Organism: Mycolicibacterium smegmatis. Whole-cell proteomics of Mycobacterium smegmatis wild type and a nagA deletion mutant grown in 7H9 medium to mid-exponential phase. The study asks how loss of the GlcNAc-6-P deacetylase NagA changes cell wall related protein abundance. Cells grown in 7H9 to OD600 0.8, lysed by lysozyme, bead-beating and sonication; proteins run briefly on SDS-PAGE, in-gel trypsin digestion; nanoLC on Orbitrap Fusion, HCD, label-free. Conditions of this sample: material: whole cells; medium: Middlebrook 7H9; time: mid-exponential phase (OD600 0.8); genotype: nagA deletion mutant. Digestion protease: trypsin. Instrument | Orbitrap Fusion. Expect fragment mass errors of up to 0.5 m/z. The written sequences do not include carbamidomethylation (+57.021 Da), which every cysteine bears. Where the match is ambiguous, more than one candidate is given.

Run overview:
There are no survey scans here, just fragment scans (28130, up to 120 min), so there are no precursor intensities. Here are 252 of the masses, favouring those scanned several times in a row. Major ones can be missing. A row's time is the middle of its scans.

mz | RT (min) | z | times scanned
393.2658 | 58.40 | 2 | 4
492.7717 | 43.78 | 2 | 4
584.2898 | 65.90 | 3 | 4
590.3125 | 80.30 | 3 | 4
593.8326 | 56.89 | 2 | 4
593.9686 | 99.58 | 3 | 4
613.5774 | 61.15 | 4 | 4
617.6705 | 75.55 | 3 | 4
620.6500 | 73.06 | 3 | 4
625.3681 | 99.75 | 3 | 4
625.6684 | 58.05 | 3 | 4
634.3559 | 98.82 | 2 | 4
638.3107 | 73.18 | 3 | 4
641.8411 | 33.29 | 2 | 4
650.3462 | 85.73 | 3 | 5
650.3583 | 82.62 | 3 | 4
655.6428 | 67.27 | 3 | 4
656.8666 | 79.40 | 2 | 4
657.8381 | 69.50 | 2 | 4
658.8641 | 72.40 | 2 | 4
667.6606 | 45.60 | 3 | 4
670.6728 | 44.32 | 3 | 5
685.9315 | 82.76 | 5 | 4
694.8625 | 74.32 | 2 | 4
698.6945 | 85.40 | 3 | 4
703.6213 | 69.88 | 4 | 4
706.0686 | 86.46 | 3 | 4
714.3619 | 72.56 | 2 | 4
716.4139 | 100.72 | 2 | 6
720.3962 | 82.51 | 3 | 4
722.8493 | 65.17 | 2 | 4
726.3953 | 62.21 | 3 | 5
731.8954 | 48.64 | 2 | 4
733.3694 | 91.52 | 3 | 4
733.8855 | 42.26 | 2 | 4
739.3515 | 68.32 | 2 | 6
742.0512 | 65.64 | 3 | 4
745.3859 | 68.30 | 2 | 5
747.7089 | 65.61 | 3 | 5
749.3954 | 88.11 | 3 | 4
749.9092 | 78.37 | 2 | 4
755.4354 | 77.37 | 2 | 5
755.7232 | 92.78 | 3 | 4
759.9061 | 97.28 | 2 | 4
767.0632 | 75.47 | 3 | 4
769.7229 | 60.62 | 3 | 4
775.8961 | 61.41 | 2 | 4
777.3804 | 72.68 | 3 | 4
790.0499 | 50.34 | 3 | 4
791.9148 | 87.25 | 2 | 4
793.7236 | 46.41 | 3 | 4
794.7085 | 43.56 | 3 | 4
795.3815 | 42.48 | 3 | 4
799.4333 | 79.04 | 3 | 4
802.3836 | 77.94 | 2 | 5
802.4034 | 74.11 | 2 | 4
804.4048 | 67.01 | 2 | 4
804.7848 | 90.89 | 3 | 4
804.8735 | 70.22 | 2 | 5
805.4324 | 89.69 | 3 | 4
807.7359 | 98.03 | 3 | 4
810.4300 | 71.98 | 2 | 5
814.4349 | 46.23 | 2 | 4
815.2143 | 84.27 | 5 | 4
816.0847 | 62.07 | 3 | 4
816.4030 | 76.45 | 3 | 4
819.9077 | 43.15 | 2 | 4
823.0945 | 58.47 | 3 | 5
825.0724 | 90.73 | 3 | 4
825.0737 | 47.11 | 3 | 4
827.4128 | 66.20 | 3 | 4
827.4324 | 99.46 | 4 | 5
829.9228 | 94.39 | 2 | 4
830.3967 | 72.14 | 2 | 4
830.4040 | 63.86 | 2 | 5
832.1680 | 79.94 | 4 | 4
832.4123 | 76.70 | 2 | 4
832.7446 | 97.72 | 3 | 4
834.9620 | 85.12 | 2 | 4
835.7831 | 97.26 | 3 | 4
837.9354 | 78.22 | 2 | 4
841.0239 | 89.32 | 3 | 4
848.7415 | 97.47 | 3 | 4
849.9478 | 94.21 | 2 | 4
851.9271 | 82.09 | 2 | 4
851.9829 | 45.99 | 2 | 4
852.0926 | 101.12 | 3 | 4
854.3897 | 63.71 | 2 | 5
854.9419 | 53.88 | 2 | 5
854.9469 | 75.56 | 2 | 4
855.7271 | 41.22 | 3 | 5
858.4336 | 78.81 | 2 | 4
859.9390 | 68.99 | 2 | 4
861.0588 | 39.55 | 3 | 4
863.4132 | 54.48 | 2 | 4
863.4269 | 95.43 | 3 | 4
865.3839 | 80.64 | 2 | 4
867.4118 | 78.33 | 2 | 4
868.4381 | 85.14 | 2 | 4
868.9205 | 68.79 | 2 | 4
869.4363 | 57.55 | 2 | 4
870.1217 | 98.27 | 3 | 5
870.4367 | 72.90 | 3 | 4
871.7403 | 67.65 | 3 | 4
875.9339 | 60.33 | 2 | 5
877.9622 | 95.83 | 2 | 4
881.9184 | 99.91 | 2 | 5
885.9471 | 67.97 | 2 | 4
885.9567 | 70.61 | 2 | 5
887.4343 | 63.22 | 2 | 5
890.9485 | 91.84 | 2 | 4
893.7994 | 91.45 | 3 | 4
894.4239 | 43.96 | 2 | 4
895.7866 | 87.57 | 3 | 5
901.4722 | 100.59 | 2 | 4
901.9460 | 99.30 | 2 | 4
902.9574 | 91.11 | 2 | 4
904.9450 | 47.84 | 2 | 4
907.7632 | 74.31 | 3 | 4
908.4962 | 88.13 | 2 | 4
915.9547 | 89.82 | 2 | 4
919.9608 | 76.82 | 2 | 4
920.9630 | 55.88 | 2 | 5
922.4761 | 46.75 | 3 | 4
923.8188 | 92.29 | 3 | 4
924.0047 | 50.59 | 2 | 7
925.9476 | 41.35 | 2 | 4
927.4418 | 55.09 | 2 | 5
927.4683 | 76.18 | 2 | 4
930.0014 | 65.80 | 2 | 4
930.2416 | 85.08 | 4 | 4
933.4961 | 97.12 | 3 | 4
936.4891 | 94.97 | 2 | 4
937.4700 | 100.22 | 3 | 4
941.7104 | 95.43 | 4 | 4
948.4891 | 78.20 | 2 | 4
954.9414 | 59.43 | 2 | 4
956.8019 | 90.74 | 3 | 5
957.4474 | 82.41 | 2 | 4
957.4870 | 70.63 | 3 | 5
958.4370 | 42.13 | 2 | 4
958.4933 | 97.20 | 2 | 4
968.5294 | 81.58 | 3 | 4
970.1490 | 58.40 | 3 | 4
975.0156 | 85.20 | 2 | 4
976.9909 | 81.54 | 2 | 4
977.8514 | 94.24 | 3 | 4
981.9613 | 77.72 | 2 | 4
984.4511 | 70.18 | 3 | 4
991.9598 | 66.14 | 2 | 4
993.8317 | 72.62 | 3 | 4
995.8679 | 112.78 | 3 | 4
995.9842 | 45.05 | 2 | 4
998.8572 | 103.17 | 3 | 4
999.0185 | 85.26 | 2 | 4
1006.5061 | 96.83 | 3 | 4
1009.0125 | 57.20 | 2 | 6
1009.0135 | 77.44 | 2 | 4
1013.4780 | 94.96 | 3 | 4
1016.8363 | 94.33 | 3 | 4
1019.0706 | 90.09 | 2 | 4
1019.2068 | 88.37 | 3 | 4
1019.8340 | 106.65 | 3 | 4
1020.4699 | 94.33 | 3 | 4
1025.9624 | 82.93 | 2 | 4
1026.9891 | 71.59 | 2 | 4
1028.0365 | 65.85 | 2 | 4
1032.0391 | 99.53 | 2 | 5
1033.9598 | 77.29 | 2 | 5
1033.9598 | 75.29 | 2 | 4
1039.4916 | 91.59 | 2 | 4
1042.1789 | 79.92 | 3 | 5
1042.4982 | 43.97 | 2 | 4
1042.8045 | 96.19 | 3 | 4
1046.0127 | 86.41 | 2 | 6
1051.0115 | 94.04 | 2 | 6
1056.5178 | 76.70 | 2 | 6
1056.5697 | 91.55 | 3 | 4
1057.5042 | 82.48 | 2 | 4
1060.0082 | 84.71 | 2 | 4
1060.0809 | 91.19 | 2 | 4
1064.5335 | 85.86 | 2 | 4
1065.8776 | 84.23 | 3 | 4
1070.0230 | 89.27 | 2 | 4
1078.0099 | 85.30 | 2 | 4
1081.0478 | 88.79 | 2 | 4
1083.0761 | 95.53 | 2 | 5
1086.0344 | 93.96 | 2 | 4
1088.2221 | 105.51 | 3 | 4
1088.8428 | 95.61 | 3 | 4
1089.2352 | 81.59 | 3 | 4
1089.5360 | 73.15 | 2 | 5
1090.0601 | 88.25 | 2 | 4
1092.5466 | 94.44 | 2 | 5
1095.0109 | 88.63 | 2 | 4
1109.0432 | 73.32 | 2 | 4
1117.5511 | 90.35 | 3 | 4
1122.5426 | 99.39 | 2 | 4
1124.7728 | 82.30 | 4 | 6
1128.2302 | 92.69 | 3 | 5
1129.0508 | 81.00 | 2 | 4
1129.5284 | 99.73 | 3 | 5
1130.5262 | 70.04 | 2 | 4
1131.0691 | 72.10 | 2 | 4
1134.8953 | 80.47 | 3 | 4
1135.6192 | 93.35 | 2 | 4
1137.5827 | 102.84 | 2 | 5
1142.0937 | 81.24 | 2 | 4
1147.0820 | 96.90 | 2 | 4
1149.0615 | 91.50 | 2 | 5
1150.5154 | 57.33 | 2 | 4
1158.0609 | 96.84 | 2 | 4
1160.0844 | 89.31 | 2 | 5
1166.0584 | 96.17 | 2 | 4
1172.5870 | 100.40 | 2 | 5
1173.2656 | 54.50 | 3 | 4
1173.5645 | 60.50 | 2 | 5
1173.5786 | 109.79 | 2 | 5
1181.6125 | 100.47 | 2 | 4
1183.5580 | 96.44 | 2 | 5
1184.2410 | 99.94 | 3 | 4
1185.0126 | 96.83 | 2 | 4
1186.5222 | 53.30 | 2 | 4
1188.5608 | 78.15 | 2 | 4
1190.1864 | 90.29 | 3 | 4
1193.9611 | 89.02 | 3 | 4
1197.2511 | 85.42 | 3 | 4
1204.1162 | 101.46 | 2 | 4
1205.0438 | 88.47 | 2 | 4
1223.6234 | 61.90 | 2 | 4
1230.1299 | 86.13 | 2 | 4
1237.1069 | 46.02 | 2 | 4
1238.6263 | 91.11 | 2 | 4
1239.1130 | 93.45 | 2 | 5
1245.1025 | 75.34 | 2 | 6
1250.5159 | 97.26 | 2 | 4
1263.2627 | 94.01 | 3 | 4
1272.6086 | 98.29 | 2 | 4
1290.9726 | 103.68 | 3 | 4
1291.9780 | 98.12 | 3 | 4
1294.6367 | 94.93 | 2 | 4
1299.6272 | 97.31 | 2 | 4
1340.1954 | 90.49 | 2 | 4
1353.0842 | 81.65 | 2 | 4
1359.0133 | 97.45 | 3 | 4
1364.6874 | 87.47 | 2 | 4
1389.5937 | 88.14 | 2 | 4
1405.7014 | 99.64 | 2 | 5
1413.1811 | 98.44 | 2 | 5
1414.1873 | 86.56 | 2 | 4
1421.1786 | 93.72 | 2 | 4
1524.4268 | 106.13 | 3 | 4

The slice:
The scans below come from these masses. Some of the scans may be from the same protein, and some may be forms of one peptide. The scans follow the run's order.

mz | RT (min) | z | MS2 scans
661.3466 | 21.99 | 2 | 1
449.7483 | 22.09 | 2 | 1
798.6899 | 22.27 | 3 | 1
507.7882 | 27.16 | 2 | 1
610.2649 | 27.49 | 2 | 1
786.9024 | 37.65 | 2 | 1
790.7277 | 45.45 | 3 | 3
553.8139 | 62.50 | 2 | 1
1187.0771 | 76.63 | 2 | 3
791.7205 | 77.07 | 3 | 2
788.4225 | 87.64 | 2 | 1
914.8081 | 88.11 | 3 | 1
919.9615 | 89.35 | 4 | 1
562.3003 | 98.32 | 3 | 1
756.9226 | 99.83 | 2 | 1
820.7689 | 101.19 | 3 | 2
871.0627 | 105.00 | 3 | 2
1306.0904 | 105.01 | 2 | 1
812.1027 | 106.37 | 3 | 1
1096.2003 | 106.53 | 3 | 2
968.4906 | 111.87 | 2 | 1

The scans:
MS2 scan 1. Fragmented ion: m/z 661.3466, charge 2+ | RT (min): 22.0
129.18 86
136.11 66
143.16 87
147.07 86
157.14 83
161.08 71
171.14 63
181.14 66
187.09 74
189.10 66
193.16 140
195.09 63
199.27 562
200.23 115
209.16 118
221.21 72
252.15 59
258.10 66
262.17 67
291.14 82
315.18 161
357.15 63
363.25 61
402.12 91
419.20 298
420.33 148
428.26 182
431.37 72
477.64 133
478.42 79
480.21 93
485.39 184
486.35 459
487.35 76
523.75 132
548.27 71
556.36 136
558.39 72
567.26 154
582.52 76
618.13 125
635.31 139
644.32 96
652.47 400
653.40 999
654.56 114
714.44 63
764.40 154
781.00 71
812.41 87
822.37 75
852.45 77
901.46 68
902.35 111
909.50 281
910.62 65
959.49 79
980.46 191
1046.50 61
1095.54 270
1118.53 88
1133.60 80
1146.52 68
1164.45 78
Peak labels: {"147.07": "y1 +K", "291.14": "y3 +GS", "428.26": "y4 +H", "485.39": "y5 +G", "556.36": "y6 +A", "653.40": "y7 +P", "852.45": "y9 +AQ", "909.50": "y10 +G", "980.46": "y11 +A", "1095.54": "y12 +D", "548.27": "y12++", "129.18": "y1-H2O", "635.31": "y7-H2O", "764.40": "y8-NH3", "209.16": "b2-H2O", "199.27": "a2", "652.47": "parent-H2O++", "654.56": "y7 isotope", "910.62": "y10 isotope"}
Best match: LLDAGAQPAGHGSK, probability 99%
Source protein: Adenylate cyclase, putative (MSMEG_4302, A0R091)

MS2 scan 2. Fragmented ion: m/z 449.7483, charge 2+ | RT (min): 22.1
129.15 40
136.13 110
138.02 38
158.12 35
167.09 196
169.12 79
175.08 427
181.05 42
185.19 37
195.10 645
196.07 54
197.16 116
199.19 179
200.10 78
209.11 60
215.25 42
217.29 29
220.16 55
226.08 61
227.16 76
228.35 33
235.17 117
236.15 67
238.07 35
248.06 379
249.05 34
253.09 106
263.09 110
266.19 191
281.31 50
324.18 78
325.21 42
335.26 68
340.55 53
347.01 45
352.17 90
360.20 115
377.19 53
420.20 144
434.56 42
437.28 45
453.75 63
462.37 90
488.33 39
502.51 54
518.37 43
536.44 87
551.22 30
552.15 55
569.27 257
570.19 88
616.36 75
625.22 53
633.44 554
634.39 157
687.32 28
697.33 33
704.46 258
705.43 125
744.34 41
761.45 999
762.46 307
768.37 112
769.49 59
Peak labels: {"175.08": "y1 +R", "437.28": "y3 +YV", "536.44": "y4 +V", "633.44": "y5 +P", "704.46": "y6 +A", "761.45": "y7 +G", "195.10": "b2 +HG", "266.19": "b3 +A", "462.37": "b5 +PV", "158.12": "y1-NH3", "420.20": "y3-NH3", "518.37": "y4-H2O", "616.36": "y5-NH3", "167.09": "a2", "335.26": "a4", "136.13": "immonium Y", "634.39": "y5 isotope", "705.43": "y6 isotope", "762.46": "y7 isotope"}
Best match: HGAPVYVR, probability 99%
Source protein: 4-hydroxy-3-methylbut-2-enyl diphosphate reductase (ispH1, I7GDQ8)

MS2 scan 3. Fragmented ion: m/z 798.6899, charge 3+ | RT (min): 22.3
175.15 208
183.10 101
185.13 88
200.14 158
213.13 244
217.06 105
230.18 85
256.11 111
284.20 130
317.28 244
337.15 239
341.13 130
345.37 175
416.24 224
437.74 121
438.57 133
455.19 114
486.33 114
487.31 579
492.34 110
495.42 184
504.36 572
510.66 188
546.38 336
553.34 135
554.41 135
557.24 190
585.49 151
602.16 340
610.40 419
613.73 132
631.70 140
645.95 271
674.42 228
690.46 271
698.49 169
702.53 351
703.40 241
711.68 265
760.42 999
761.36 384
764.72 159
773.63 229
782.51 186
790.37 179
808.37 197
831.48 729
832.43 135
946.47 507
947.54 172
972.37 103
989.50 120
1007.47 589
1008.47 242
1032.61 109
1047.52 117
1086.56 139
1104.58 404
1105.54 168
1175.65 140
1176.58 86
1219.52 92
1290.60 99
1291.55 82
Peak labels: {"175.15": "y1 +R", "317.28": "y3 +AA", "416.24": "y4 +V", "487.31": "y5 +A", "602.16": "y6 +D", "703.40": "y7 +T", "760.42": "y8 +G", "831.48": "y9 +A", "946.47": "y10 +D", "1047.52": "y11 +T", "1104.58": "y12 +G", "1175.65": "y13 +A", "200.14": "b2 +AQ", "337.15": "b3 +H", "690.46": "b6 +TDH", "1007.47": "b9 +TTD", "504.36": "b9++", "1219.52": "b11 +PD", "610.40": "b11++", "674.42": "b13++ +AG", "782.51": "b15++ +TD", "183.10": "b2-NH3", "645.95": "y14++ or b12++", "1086.56": "y12-H2O or b10-H2O", "1290.60": "y14 or b12", "761.36": "y8 isotope", "832.43": "y9 isotope", "947.54": "y10 isotope", "1008.47": "b9 isotope", "1105.54": "y12 isotope", "1176.58": "y13 isotope"}
Best match: AQHTDHTTDPDAGTDAGTDAVAAR, probability 99%
Source protein: Adenylate cyclase, putative (MSMEG_4302, A0R091)

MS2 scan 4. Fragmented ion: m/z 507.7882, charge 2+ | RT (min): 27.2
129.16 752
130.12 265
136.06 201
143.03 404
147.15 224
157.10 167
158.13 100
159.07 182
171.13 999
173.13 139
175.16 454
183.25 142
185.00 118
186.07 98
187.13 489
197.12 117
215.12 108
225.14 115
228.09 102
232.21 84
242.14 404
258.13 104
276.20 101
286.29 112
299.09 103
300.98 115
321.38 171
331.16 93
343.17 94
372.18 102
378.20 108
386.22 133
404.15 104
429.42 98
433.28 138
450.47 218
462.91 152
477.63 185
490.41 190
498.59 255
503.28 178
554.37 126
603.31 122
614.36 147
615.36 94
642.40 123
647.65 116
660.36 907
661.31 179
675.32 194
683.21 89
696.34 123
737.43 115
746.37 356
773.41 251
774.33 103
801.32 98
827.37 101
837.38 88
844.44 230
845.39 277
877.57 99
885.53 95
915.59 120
Peak labels: {"175.16": "y1 +R", "232.21": "y2 +G", "331.16": "y3 +V", "603.31": "y6 +TGN", "660.36": "y7 +G", "773.41": "y8 +I", "844.44": "y9 +A", "915.59": "y10 +A", "171.13": "b2 +VA", "242.14": "b3 +A", "157.10": "y1-H2O", "215.12": "y2-NH3", "143.03": "a2", "661.31": "y7 isotope", "774.33": "y8 isotope"}
Best match: VAAIGTGNVGR, probability 99%
Source protein: Uncharacterized protein (MSMEG_5586, A0R3T2)

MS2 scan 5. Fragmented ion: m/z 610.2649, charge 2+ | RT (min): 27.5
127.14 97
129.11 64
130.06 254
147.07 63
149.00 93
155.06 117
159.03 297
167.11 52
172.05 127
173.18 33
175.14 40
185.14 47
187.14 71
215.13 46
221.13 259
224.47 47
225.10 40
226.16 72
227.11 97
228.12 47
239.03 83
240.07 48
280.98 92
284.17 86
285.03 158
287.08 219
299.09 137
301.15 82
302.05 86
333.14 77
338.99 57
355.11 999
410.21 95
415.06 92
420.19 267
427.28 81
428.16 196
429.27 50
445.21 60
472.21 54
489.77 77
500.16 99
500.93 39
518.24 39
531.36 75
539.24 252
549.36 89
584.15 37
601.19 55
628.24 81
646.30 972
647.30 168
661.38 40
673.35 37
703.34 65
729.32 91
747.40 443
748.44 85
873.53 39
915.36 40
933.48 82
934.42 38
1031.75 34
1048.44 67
Peak labels: {"147.07": "y1 +K", "333.14": "y3 +GE", "420.19": "y4 +S", "549.36": "y5 +E", "646.30": "y6 +P", "747.40": "y7 +T", "933.48": "y8 +W", "1048.44": "y9 +D", "172.05": "b2 +GN", "287.08": "b3 +D", "129.11": "y1-H2O", "130.06": "y1-NH3", "531.36": "y5-H2O", "628.24": "y6-H2O", "729.32": "y7-H2O", "915.36": "y8-H2O", "155.06": "b2-NH3", "445.21": "a4", "159.03": "immonium W", "647.30": "y6 isotope", "748.44": "y7 isotope", "934.42": "y8 isotope"}
Best match: GNDWTPESGEK, probability 99%
Source protein: Phosphoenolpyruvate carboxykinase [GTP] (pckG, A0QP32)

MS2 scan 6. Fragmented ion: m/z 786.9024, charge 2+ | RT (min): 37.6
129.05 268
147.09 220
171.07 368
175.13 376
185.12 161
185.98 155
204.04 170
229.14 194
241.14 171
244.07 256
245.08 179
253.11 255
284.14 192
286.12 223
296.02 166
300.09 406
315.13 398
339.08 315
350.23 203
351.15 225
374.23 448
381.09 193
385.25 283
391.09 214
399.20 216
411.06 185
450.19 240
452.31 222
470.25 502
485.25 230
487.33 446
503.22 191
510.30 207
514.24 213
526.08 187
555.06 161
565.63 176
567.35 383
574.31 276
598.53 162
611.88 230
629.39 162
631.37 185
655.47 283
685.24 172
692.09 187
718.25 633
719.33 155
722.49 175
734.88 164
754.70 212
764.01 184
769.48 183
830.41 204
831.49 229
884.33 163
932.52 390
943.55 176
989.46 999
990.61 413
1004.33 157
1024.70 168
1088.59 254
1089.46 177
Peak labels: {"147.09": "y1 +K", "574.31": "y5", "631.37": "y6 +G", "718.25": "y7 +S", "831.49": "y8 +L", "932.52": "y9 +T", "989.46": "y10 +G", "1088.59": "y11 +V", "171.07": "b2 +GL", "485.25": "b5 +GQE", "385.25": "y3-H2O", "339.08": "b4-NH3", "567.35": "b6-NH3", "719.33": "y7 isotope", "990.61": "y10 isotope", "1089.46": "y11 isotope"}
Best match: GLGQEVGTLSGGNQQK, probability 99%
Source protein: Ribose transport ATP-binding protein RbsA (MSMEG_3602, A0QYB7)

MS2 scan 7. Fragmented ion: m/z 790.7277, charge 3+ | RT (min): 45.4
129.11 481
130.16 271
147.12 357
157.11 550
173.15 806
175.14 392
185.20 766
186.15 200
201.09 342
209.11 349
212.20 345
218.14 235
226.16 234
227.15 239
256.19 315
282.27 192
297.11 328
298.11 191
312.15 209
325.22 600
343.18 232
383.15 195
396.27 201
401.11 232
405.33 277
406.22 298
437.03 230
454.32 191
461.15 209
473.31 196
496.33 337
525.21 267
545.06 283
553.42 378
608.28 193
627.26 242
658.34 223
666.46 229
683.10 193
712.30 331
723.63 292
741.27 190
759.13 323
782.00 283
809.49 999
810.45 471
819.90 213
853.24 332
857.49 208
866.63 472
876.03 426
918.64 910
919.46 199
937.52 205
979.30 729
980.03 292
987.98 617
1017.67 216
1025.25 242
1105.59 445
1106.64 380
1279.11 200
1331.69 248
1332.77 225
Peak labels: {"175.14": "y1 +R", "312.15": "y2 +H", "496.33": "y4 +AL", "712.30": "y6 +TD", "809.49": "y7 +P", "405.33": "y7++", "937.52": "y8 +Q", "1105.59": "y10 +PA", "553.42": "y10++", "1331.69": "y12 +PE", "666.46": "y12++", "866.63": "y16++", "979.30": "y19++ +PGA", "185.20": "b2 +AL", "256.19": "b3 +A", "343.18": "b4 +S", "857.49": "y16-H2O++", "325.22": "b4-H2O", "396.27": "b5-H2O", "157.11": "a2 or y1-H2O", "810.45": "y7 isotope", "1106.64": "y10 isotope", "1332.77": "y12 isotope"}
Best match: ALASAPGAPSDTPEPAQPTDALHR, probability 99%
Source protein: Adenylate cyclase, putative (MSMEG_4302, A0R091)

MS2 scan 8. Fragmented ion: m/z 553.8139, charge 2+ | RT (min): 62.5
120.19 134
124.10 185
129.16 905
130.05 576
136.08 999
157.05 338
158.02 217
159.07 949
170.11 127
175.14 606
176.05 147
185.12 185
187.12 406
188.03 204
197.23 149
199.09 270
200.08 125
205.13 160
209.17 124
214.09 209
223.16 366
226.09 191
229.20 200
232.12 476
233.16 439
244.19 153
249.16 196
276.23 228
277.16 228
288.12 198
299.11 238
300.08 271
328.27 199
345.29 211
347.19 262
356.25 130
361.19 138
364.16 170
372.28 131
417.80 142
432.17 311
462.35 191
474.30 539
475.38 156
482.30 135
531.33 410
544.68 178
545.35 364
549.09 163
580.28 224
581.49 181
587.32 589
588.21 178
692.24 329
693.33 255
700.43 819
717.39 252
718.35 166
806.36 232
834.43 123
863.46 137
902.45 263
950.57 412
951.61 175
Peak labels: {"175.14": "y1 +R", "345.29": "y3 +VA", "474.30": "y4 +E", "587.32": "y5 +I", "700.43": "y6 +L", "863.46": "y7 +Y", "432.17": "y7++", "950.57": "y8 +S", "157.05": "b2 +GV", "244.19": "b3 +S", "226.09": "b3-H2O", "129.16": "a2", "544.68": "parent-H2O++", "136.08": "immonium Y", "475.38": "y4 isotope", "588.21": "y5 isotope", "951.61": "y8 isotope"}
Best match: GVSYLIEVAR, probability 99%
Source protein: DUF1641 domain-containing protein (MSMEI_2205, I7FAU4)

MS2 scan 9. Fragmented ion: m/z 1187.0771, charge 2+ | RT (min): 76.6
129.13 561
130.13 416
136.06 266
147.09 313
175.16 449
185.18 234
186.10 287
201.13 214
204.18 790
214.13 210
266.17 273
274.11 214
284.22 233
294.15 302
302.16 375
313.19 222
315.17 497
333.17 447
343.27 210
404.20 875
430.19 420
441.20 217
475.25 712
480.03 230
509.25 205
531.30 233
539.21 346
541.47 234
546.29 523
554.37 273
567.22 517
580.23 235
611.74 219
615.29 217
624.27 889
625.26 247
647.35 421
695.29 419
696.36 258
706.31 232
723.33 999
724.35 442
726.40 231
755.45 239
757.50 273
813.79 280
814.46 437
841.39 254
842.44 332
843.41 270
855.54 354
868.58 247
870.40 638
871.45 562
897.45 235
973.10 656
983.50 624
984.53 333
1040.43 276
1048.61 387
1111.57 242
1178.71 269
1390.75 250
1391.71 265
Peak labels: {"147.09": "y1 +K", "204.18": "y2 +G", "333.17": "y3 +E", "404.20": "y4 +A", "475.25": "y5 +A", "546.29": "y6 +A", "647.35": "y7 +T", "1048.61": "y11", "1390.75": "y15", "302.16": "b2 +DW", "430.19": "b3 +Q", "567.22": "b4 +H", "624.27": "b5 +G", "723.33": "b6 +V", "870.40": "b7 +F", "983.50": "b8 +I", "1040.43": "b9 +G", "1111.57": "b10 +A", "129.13": "y1-H2O", "186.10": "y2-H2O", "284.22": "b2-H2O", "706.31": "b6-NH3", "274.11": "a2", "539.21": "a4", "695.29": "a6", "842.44": "a7", "625.26": "b5 isotope", "724.35": "b6 isotope", "984.53": "b8 isotope", "1391.71": "y15 isotope"}
Best match: DWQHGVFIGATLGSEQTAAAEGK, probability 99%
Source protein: Phosphoenolpyruvate carboxykinase [GTP] (pckG, A0QP32)

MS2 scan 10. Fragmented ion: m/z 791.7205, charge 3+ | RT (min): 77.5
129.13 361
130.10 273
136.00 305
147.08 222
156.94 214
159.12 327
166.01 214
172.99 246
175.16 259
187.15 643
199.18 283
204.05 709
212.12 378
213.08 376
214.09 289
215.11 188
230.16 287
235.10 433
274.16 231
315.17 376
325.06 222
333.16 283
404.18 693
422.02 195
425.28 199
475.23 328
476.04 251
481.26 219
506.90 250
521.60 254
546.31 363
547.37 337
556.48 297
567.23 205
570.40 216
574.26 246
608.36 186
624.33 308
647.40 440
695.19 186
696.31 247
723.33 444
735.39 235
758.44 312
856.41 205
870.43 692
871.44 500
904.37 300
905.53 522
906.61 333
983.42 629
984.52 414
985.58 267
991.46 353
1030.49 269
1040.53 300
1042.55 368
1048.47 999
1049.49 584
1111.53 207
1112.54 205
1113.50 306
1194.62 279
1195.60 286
Same neutral mass as scan 9, in a different charge state. Recurring here: that scan's y1, y2, y3, y4, y5, y6, y7 and y11.
Peak labels: {"147.08": "y1 +K", "204.05": "y2 +G", "333.16": "y3 +E", "404.18": "y4 +A", "475.23": "y5 +A", "546.31": "y6 +A", "647.40": "y7 +T", "904.37": "y9 +EQ", "991.46": "y10 +S", "1048.47": "y11 +G", "696.31": "y15++", "567.23": "b4", "624.33": "b5 +G", "723.33": "b6 +V", "870.43": "b7 +F", "983.42": "b8 +I", "1040.53": "b9 +G", "1111.53": "b10 +A", "556.48": "b10++", "735.39": "b14++", "129.13": "y1-H2O", "1030.49": "y11-H2O", "905.53": "b17-H2O++", "159.12": "immonium W", "871.44": "b7 isotope", "984.52": "b8 isotope", "1049.49": "y11 isotope"}
Best match: DWQHGVFIGATLGSEQTAAAEGK, probability 99%
Source protein: Phosphoenolpyruvate carboxykinase [GTP] (pckG, A0QP32)

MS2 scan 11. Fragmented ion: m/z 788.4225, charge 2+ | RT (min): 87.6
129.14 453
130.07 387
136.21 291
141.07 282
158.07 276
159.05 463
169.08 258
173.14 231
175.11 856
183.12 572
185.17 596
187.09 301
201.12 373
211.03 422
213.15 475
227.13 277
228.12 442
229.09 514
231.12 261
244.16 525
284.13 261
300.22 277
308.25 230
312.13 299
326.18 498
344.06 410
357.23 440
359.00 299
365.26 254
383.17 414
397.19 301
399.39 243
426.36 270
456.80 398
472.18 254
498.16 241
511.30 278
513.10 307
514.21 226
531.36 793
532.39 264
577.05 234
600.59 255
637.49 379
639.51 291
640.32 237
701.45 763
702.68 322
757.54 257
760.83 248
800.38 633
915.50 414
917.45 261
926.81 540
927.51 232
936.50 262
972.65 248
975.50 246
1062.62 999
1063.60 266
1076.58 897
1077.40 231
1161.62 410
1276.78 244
Peak labels: {"175.11": "y1 +R", "531.36": "y5", "701.45": "y7 +GI", "800.38": "y8 +V", "915.50": "y9 +D", "1062.62": "y10 +F", "1161.62": "y11 +V", "231.12": "b2 +ET", "344.06": "b3 +L", "158.07": "y1-NH3", "228.12": "y2-H2O", "426.36": "y4-H2O", "213.15": "b2-H2O", "326.18": "b3-H2O", "397.19": "b4-H2O", "532.39": "y5 isotope", "1063.60": "y10 isotope"}
Best match: ETLAVFDVGISPTAR, probability 99%
Source protein: Ribose transport ATP-binding protein RbsA (MSMEG_3602, A0QYB7)

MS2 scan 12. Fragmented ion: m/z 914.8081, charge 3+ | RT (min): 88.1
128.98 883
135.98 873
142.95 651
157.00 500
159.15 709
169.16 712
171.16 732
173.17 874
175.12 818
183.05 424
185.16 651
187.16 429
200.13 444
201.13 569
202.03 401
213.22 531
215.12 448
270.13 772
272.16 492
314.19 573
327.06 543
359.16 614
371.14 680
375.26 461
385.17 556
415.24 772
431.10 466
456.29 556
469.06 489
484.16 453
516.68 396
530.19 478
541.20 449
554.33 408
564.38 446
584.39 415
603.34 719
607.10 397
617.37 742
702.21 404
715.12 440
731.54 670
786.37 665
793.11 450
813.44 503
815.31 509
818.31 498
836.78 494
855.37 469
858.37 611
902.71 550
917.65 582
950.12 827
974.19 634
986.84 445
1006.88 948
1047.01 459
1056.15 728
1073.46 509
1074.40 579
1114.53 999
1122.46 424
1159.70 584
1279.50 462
Peak labels: {"175.12": "y1 +R", "272.16": "y2 +P", "385.17": "y3 +L", "456.29": "y4 +A", "603.34": "y5 +F", "1159.70": "y10", "815.31": "y15++", "185.16": "b2 +LA", "314.19": "b3 +E", "786.37": "b7", "1114.53": "b10 +TVQ", "135.98": "immonium Y"}
Best match: LAEHGYDTVQPVTTANETLVFALPR, probability 99%
Source protein: 4-hydroxy-3-methylbut-2-enyl diphosphate reductase (ispH1, I7GDQ8)

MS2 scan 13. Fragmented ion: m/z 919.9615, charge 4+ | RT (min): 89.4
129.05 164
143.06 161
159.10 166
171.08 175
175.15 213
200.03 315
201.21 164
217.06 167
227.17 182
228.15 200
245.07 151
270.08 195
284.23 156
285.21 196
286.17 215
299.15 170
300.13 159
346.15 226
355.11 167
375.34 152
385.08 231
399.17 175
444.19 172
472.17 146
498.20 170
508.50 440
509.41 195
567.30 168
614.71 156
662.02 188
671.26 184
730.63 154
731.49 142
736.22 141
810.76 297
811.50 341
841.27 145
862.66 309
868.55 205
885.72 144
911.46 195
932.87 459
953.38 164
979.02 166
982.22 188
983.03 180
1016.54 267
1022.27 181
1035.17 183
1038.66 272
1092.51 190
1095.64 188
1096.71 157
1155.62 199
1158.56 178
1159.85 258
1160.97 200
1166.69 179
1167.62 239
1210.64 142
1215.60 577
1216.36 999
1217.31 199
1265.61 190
Peak labels: {"175.15": "y1 +R", "375.34": "y3 +AE", "1095.64": "y10", "1166.69": "y11 +A", "1265.61": "y12 +V", "662.02": "y13++ +G", "730.63": "y14++ +H", "932.87": "y18++", "982.22": "y19++ +V", "1038.66": "y20++ +I", "1215.60": "y24++", "129.05": "b2 +AG", "200.03": "b3 +A", "286.17": "y2-H2O", "285.21": "a4", "1096.71": "y10 isotope"}
Best match: AGAIFVDETDEVPEGAIVVFSAHGVAPTVHQSAAER, probability 90%
Source protein: 4-hydroxy-3-methylbut-2-enyl diphosphate reductase (ispH1, I7GDQ8)

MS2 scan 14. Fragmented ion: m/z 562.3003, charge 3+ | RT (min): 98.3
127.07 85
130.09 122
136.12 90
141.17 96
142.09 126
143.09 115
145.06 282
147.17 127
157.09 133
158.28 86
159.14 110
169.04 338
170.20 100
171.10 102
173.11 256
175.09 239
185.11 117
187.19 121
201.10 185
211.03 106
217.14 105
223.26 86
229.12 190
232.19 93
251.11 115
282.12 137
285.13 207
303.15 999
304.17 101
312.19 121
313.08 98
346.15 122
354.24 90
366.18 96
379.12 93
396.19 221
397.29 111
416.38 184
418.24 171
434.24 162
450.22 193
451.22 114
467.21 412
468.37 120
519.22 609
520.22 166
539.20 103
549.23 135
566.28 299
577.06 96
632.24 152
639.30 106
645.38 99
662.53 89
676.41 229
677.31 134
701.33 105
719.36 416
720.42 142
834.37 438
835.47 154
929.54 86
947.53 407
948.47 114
Peak labels: {"175.09": "y1 +R", "303.15": "y2 +Q", "418.24": "y3 +D", "519.22": "y4 +T", "632.24": "y5 +L", "719.36": "y6 +S", "834.37": "y7 +D", "947.53": "y8 +L", "173.11": "b2 +AT", "639.30": "b7", "157.09": "y1-H2O", "285.13": "y2-H2O", "701.33": "y6-H2O", "145.06": "a2", "520.22": "y4 isotope", "835.47": "y7 isotope", "948.47": "y8 isotope"}
Best match: ATPALNAVLDSLTDQR, probability 99%
Source protein: DUF1641 domain-containing protein (MSMEI_2205, I7FAU4)

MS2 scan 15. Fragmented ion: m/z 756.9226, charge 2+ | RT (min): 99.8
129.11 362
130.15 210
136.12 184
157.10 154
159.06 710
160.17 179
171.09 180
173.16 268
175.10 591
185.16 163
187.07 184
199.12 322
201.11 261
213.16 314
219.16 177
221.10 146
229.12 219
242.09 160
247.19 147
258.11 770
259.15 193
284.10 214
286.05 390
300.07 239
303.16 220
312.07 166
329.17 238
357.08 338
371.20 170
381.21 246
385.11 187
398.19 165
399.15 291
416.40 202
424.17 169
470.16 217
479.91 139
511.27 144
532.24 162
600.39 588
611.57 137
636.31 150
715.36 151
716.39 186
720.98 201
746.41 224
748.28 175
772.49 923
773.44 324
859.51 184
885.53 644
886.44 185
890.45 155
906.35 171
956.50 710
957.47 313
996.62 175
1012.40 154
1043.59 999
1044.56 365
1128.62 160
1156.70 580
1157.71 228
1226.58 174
Peak labels: {"175.10": "y1 +R", "416.40": "y4 +VAA", "600.39": "y6 +AL", "715.36": "y7 +D", "772.49": "y8 +G", "885.53": "y9 +L", "956.50": "y10 +A", "1043.59": "y11 +S", "1156.70": "y12 +L", "129.11": "b2 +GA", "258.11": "b3 +E", "357.08": "b4 +V", "470.16": "b5 +L", "157.10": "y1-H2O", "229.12": "y2-NH3", "398.19": "y4-H2O", "511.27": "y5-H2O", "329.17": "a4", "773.44": "y8 isotope", "886.44": "y9 isotope", "957.47": "y10 isotope", "1044.56": "y11 isotope", "1157.71": "y12 isotope"}
Best match: GAEVLSALGDALVAAR, probability 99%
Source protein: DUF1641 domain-containing protein (MSMEI_2205, I7FAU4)

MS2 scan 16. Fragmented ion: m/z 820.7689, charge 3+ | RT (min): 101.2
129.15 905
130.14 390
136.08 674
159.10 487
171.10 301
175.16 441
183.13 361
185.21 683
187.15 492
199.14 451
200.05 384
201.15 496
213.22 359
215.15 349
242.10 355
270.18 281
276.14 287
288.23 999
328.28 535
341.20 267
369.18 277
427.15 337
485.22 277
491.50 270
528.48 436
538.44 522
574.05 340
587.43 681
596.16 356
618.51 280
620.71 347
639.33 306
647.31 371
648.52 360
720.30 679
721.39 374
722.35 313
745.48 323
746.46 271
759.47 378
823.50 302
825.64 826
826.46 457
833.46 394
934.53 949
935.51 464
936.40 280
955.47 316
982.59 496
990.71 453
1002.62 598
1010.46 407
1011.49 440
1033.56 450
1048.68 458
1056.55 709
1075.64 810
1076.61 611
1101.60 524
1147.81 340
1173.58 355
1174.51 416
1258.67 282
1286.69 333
Peak labels: {"1075.64": "y10", "538.44": "y10++", "1174.51": "y11 +V", "201.15": "b2 +AE", "1010.46": "b8", "1173.58": "b9 +Y", "1286.69": "b10 +L", "129.15": "y1-H2O", "1258.67": "a10", "136.08": "immonium Y", "159.10": "immonium W", "1076.61": "y10 isotope"}
Best match: AEEQRPIWYLVPDGVVQYVAK, probability 90%
Source protein: Probable nicotinate-nucleotide adenylyltransferase (nadD, A0R112)

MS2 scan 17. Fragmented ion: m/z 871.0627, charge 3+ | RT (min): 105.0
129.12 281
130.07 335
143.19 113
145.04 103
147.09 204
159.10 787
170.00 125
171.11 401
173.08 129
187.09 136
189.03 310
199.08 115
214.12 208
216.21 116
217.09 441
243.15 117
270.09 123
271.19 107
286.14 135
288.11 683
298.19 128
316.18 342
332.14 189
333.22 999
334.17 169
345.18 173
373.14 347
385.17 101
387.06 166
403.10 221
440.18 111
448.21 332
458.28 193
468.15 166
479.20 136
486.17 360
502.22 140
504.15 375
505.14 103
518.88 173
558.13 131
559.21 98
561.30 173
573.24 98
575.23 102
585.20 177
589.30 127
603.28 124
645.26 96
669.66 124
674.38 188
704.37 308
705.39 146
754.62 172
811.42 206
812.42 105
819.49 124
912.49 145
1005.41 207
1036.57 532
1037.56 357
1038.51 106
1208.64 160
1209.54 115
Peak labels: {"147.09": "y1 +K", "333.22": "y2 +W", "448.21": "y3 +D", "561.30": "y4 +I", "674.38": "y5 +L", "811.42": "y6 +H", "1036.57": "y8 +PQ", "518.88": "y8++", "1208.64": "y10 +GD", "754.62": "y13++ +GLE", "217.09": "b2 +TD", "332.14": "b3 +D", "504.15": "b5 +GD", "603.28": "b6 +V", "129.12": "y1-H2O", "130.07": "y1-NH3", "316.18": "y2-NH3", "199.08": "b2-H2O", "486.17": "b5-H2O", "585.20": "b6-H2O", "189.03": "a2", "575.23": "a6", "159.10": "immonium W", "505.14": "b5 isotope", "812.42": "y6 isotope", "1037.56": "y8 isotope", "1209.54": "y10 isotope"}
Best match: TDDGDVWWEGLEGDPQHLIDWK, probability 99%
Source protein: Phosphoenolpyruvate carboxykinase [GTP] (pckG, A0QP32)

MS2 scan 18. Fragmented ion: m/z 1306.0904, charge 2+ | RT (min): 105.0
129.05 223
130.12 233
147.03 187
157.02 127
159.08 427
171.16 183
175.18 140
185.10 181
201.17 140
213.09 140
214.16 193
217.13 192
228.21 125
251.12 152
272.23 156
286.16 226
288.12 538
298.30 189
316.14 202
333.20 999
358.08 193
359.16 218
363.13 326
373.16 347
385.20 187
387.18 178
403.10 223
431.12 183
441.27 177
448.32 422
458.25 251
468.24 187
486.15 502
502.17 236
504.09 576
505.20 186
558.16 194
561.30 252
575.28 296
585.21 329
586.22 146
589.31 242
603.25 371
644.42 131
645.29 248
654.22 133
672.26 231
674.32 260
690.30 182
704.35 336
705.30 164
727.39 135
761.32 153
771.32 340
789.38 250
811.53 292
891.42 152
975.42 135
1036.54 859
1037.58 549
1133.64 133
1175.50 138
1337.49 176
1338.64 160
The same neutral mass as scan 17, in a different charge state and at about the same time. Recurring here: that scan's b6, y1, y2, y3, y4, y5, y6 and y8.
Peak labels: {"147.03": "y1 +K", "333.20": "y2 +W", "448.32": "y3 +D", "561.30": "y4 +I", "674.32": "y5 +L", "811.53": "y6 +H", "1036.54": "y8 +PQ", "1337.49": "y11 +EGD", "217.13": "b2 +TD", "504.09": "b5 +DGD", "603.25": "b6 +V", "789.38": "b7 +W", "975.42": "b8 +W", "129.05": "y1-H2O", "130.12": "y1-NH3", "316.14": "y2-NH3", "431.12": "y3-NH3", "486.15": "b5-H2O", "585.21": "b6-H2O", "771.32": "b7-H2O", "575.28": "a6", "761.32": "a7", "1133.64": "y9-H2O or a10", "159.08": "immonium W", "505.20": "b5 isotope", "586.22": "b6-H2O isotope", "1037.58": "y8 isotope", "1338.64": "y11 isotope"}
Best match: TDDGDVWWEGLEGDPQHLIDWK, probability 99%
Source protein: Phosphoenolpyruvate carboxykinase [GTP] (pckG, A0QP32)

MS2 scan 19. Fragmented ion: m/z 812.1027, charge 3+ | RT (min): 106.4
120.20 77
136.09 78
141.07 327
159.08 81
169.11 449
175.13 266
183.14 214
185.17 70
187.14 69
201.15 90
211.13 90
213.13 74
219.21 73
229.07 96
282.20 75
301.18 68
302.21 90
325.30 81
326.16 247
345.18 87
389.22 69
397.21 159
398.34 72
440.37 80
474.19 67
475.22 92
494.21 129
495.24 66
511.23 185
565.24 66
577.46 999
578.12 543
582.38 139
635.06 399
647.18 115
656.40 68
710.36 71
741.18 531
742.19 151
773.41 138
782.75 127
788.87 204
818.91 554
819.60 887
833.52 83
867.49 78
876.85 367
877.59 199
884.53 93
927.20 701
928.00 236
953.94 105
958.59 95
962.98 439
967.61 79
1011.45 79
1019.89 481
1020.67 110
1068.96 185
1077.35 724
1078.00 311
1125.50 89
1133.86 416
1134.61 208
Peak labels: {"175.13": "y1 +R", "656.40": "y6", "884.53": "y8 +DI", "577.46": "y10++ +LR", "635.06": "y11++ +D", "741.18": "y13++ +PD", "818.91": "y15++ +GV", "876.85": "y16++ +D", "927.20": "y17++ +T", "962.98": "y18++ +A", "1019.89": "y19++ +N", "1077.35": "y20++ +D", "1133.86": "y21++ +L", "169.11": "b2 +AP", "282.20": "b3 +L", "397.21": "b4 +D", "511.23": "b5 +N", "582.38": "b6 +A", "833.52": "b16++", "494.21": "b5-NH3", "565.24": "b6-NH3", "141.07": "a2"}
Best match: APLDNATDGVPDDLRDIVLGIVR, probability 99%
Source protein: Adenylate cyclase, putative (MSMEG_4302, A0R091)

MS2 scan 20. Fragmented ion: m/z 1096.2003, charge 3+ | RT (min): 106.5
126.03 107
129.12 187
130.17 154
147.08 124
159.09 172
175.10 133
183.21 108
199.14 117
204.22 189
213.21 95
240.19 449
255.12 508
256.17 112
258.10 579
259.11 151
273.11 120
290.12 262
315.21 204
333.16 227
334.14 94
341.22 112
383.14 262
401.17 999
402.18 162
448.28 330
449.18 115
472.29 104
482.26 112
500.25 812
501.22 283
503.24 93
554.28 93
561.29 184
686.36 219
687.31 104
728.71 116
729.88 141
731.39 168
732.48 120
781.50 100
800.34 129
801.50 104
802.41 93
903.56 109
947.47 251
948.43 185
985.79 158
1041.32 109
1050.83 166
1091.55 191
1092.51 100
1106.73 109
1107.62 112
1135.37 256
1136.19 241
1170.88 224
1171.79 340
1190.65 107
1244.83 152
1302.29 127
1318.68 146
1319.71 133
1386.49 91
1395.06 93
Peak labels: {"147.08": "y1 +K", "204.22": "y2 +G", "333.16": "y3 +E", "448.28": "y4 +D", "561.29": "y5 +L", "731.39": "y7 +GL", "802.41": "y8 +A", "903.56": "y9 +T", "1091.55": "y11 +ST", "1190.65": "y12 +V", "1318.68": "y14 +GA", "985.79": "y21++", "1106.73": "y23++ +IE", "1135.37": "y24++ +G", "1170.88": "y25++ +A", "273.11": "b2 +[+42.0106]-TE", "401.17": "b3 +Q", "500.25": "b4 +V", "686.36": "b5 +W", "800.34": "b6 +N", "947.47": "b7 +F", "129.12": "y1-H2O", "315.21": "y3-H2O", "255.12": "b2-H2O", "383.14": "b3-H2O", "482.26": "b4-H2O", "472.29": "a4", "159.09": "immonium W", "402.18": "b3 isotope", "449.18": "y4 isotope", "501.22": "b4 isotope", "687.31": "b5 isotope", "948.43": "b7 isotope", "1092.51": "y11 isotope", "1319.71": "y14 isotope"}
Best match: [+42.0106]-TEQVWNFAGIEGGASEIHGAVSTTAGLLDEGK, probability 99%
Source protein: ESAT-6-like protein EsxA (esxA, A0QNJ6)

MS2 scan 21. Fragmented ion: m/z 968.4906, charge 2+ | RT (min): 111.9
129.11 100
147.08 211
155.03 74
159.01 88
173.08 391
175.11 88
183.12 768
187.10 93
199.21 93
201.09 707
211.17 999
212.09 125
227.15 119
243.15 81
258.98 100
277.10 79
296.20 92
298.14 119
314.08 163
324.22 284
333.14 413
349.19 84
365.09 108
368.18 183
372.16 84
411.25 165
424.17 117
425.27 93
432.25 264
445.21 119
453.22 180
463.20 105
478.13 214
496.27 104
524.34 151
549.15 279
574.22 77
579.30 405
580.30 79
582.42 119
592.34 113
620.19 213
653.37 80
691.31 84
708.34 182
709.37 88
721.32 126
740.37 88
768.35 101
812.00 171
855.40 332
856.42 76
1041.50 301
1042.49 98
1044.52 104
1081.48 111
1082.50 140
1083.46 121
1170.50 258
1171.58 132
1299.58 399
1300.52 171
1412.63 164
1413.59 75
Peak labels: {"147.08": "y1 +K", "333.14": "y3 +GE", "432.25": "y4 +V", "579.30": "y5 +F", "708.34": "y6 +E", "855.40": "y7 +F", "1041.50": "y8 +W", "1170.50": "y9 +E", "1299.58": "y10 +E", "1412.63": "y11 +I", "812.00": "y13++ +PL", "201.09": "b2 +AE", "314.08": "b3 +L", "411.25": "b4 +P", "524.34": "b5 +L", "1081.48": "b9", "129.11": "y1-H2O", "691.31": "y6-NH3", "183.12": "b2-H2O", "296.20": "b3-H2O", "173.08": "a2", "496.27": "a5", "159.01": "immonium W", "580.30": "y5 isotope", "709.37": "y6 isotope", "856.42": "y7 isotope", "1042.49": "y8 isotope", "1171.58": "y9 isotope", "1300.52": "y10 isotope", "1413.59": "y11 isotope"}
Best match: AELPLIEEWFEFVGEK, probability 99%
Source protein: Phosphoenolpyruvate carboxykinase [GTP] (pckG, A0QP32)

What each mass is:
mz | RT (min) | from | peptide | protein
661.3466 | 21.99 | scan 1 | LLDAGAQPAGHGSK | Adenylate cyclase, putative (A0R091)
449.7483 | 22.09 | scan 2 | HGAPVYVR | ispH1
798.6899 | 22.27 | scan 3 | AQHTDHTTDPDAGTDAGTDAVAAR | Adenylate cyclase, putative (A0R091)
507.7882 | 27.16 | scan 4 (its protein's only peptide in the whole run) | VAAIGTGNVGR | Uncharacterized protein (A0R3T2) (rests on one peptide)
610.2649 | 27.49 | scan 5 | GNDWTPESGEK | pckG
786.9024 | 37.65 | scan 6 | GLGQEVGTLSGGNQQK | Ribose transport ATP-binding protein RbsA (A0QYB7)
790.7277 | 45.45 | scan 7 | ALASAPGAPSDTPEPAQPTDALHR | Adenylate cyclase, putative (A0R091)
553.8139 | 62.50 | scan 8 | GVSYLIEVAR | DUF1641 domain-containing protein (I7FAU4)
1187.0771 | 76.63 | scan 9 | DWQHGVFIGATLGSEQTAAAEGK | pckG
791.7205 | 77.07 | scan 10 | DWQHGVFIGATLGSEQTAAAEGK | pckG
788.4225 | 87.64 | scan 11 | ETLAVFDVGISPTAR | Ribose transport ATP-binding protein RbsA (A0QYB7)
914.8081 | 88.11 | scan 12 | LAEHGYDTVQPVTTANETLVFALPR | ispH1
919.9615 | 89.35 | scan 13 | AGAIFVDETDEVPEGAIVVFSAHGVAPTVHQSAAER | ispH1
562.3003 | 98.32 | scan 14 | ATPALNAVLDSLTDQR | DUF1641 domain-containing protein (I7FAU4)
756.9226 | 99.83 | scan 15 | GAEVLSALGDALVAAR | DUF1641 domain-containing protein (I7FAU4)
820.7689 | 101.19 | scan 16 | AEEQRPIWYLVPDGVVQYVAK | nadD
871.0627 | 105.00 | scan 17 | TDDGDVWWEGLEGDPQHLIDWK | pckG
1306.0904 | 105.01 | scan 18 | TDDGDVWWEGLEGDPQHLIDWK | pckG
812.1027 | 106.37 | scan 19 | APLDNATDGVPDDLRDIVLGIVR | Adenylate cyclase, putative (A0R091)
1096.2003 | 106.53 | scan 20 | [+42.0106]-TEQVWNFAGIEGGASEIHGAVSTTAGLLDEGK | esxA
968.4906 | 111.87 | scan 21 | AELPLIEEWFEFVGEK | pckG

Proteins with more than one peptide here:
- Scans 1, 3, 7 and 19: 4 peptides of Adenylate cyclase, putative (MSMEG_4302, A0R091). These scans cover residues 92-114, 186-199, 203-226 and 385-408 of its 508 residues.
- Scans 2, 12 and 13: 3 peptides of 4-hydroxy-3-methylbut-2-enyl diphosphate reductase (ispH1, I7GDQ8). These scans cover residues 55-62, 78-113 and 306-330 of its 337 residues.
- Scans 5, 9, 10, 17, 18 and 21: 4 peptides of Phosphoenolpyruvate carboxykinase [GTP] (pckG, A0QP32). These scans cover residues 349-381, 432-454 and 573-588 of its 608 residues.
- Scans 6 and 11: 2 peptides of Ribose transport ATP-binding protein RbsA (MSMEG_3602, A0QYB7). These scans cover residues 125-139 and 389-404 of its 512 residues.
- Scans 8, 14 and 15: 3 peptides of DUF1641 domain-containing protein (MSMEI_2205, I7FAU4). These scans cover residues 126-157 and 186-195 of its 201 residues.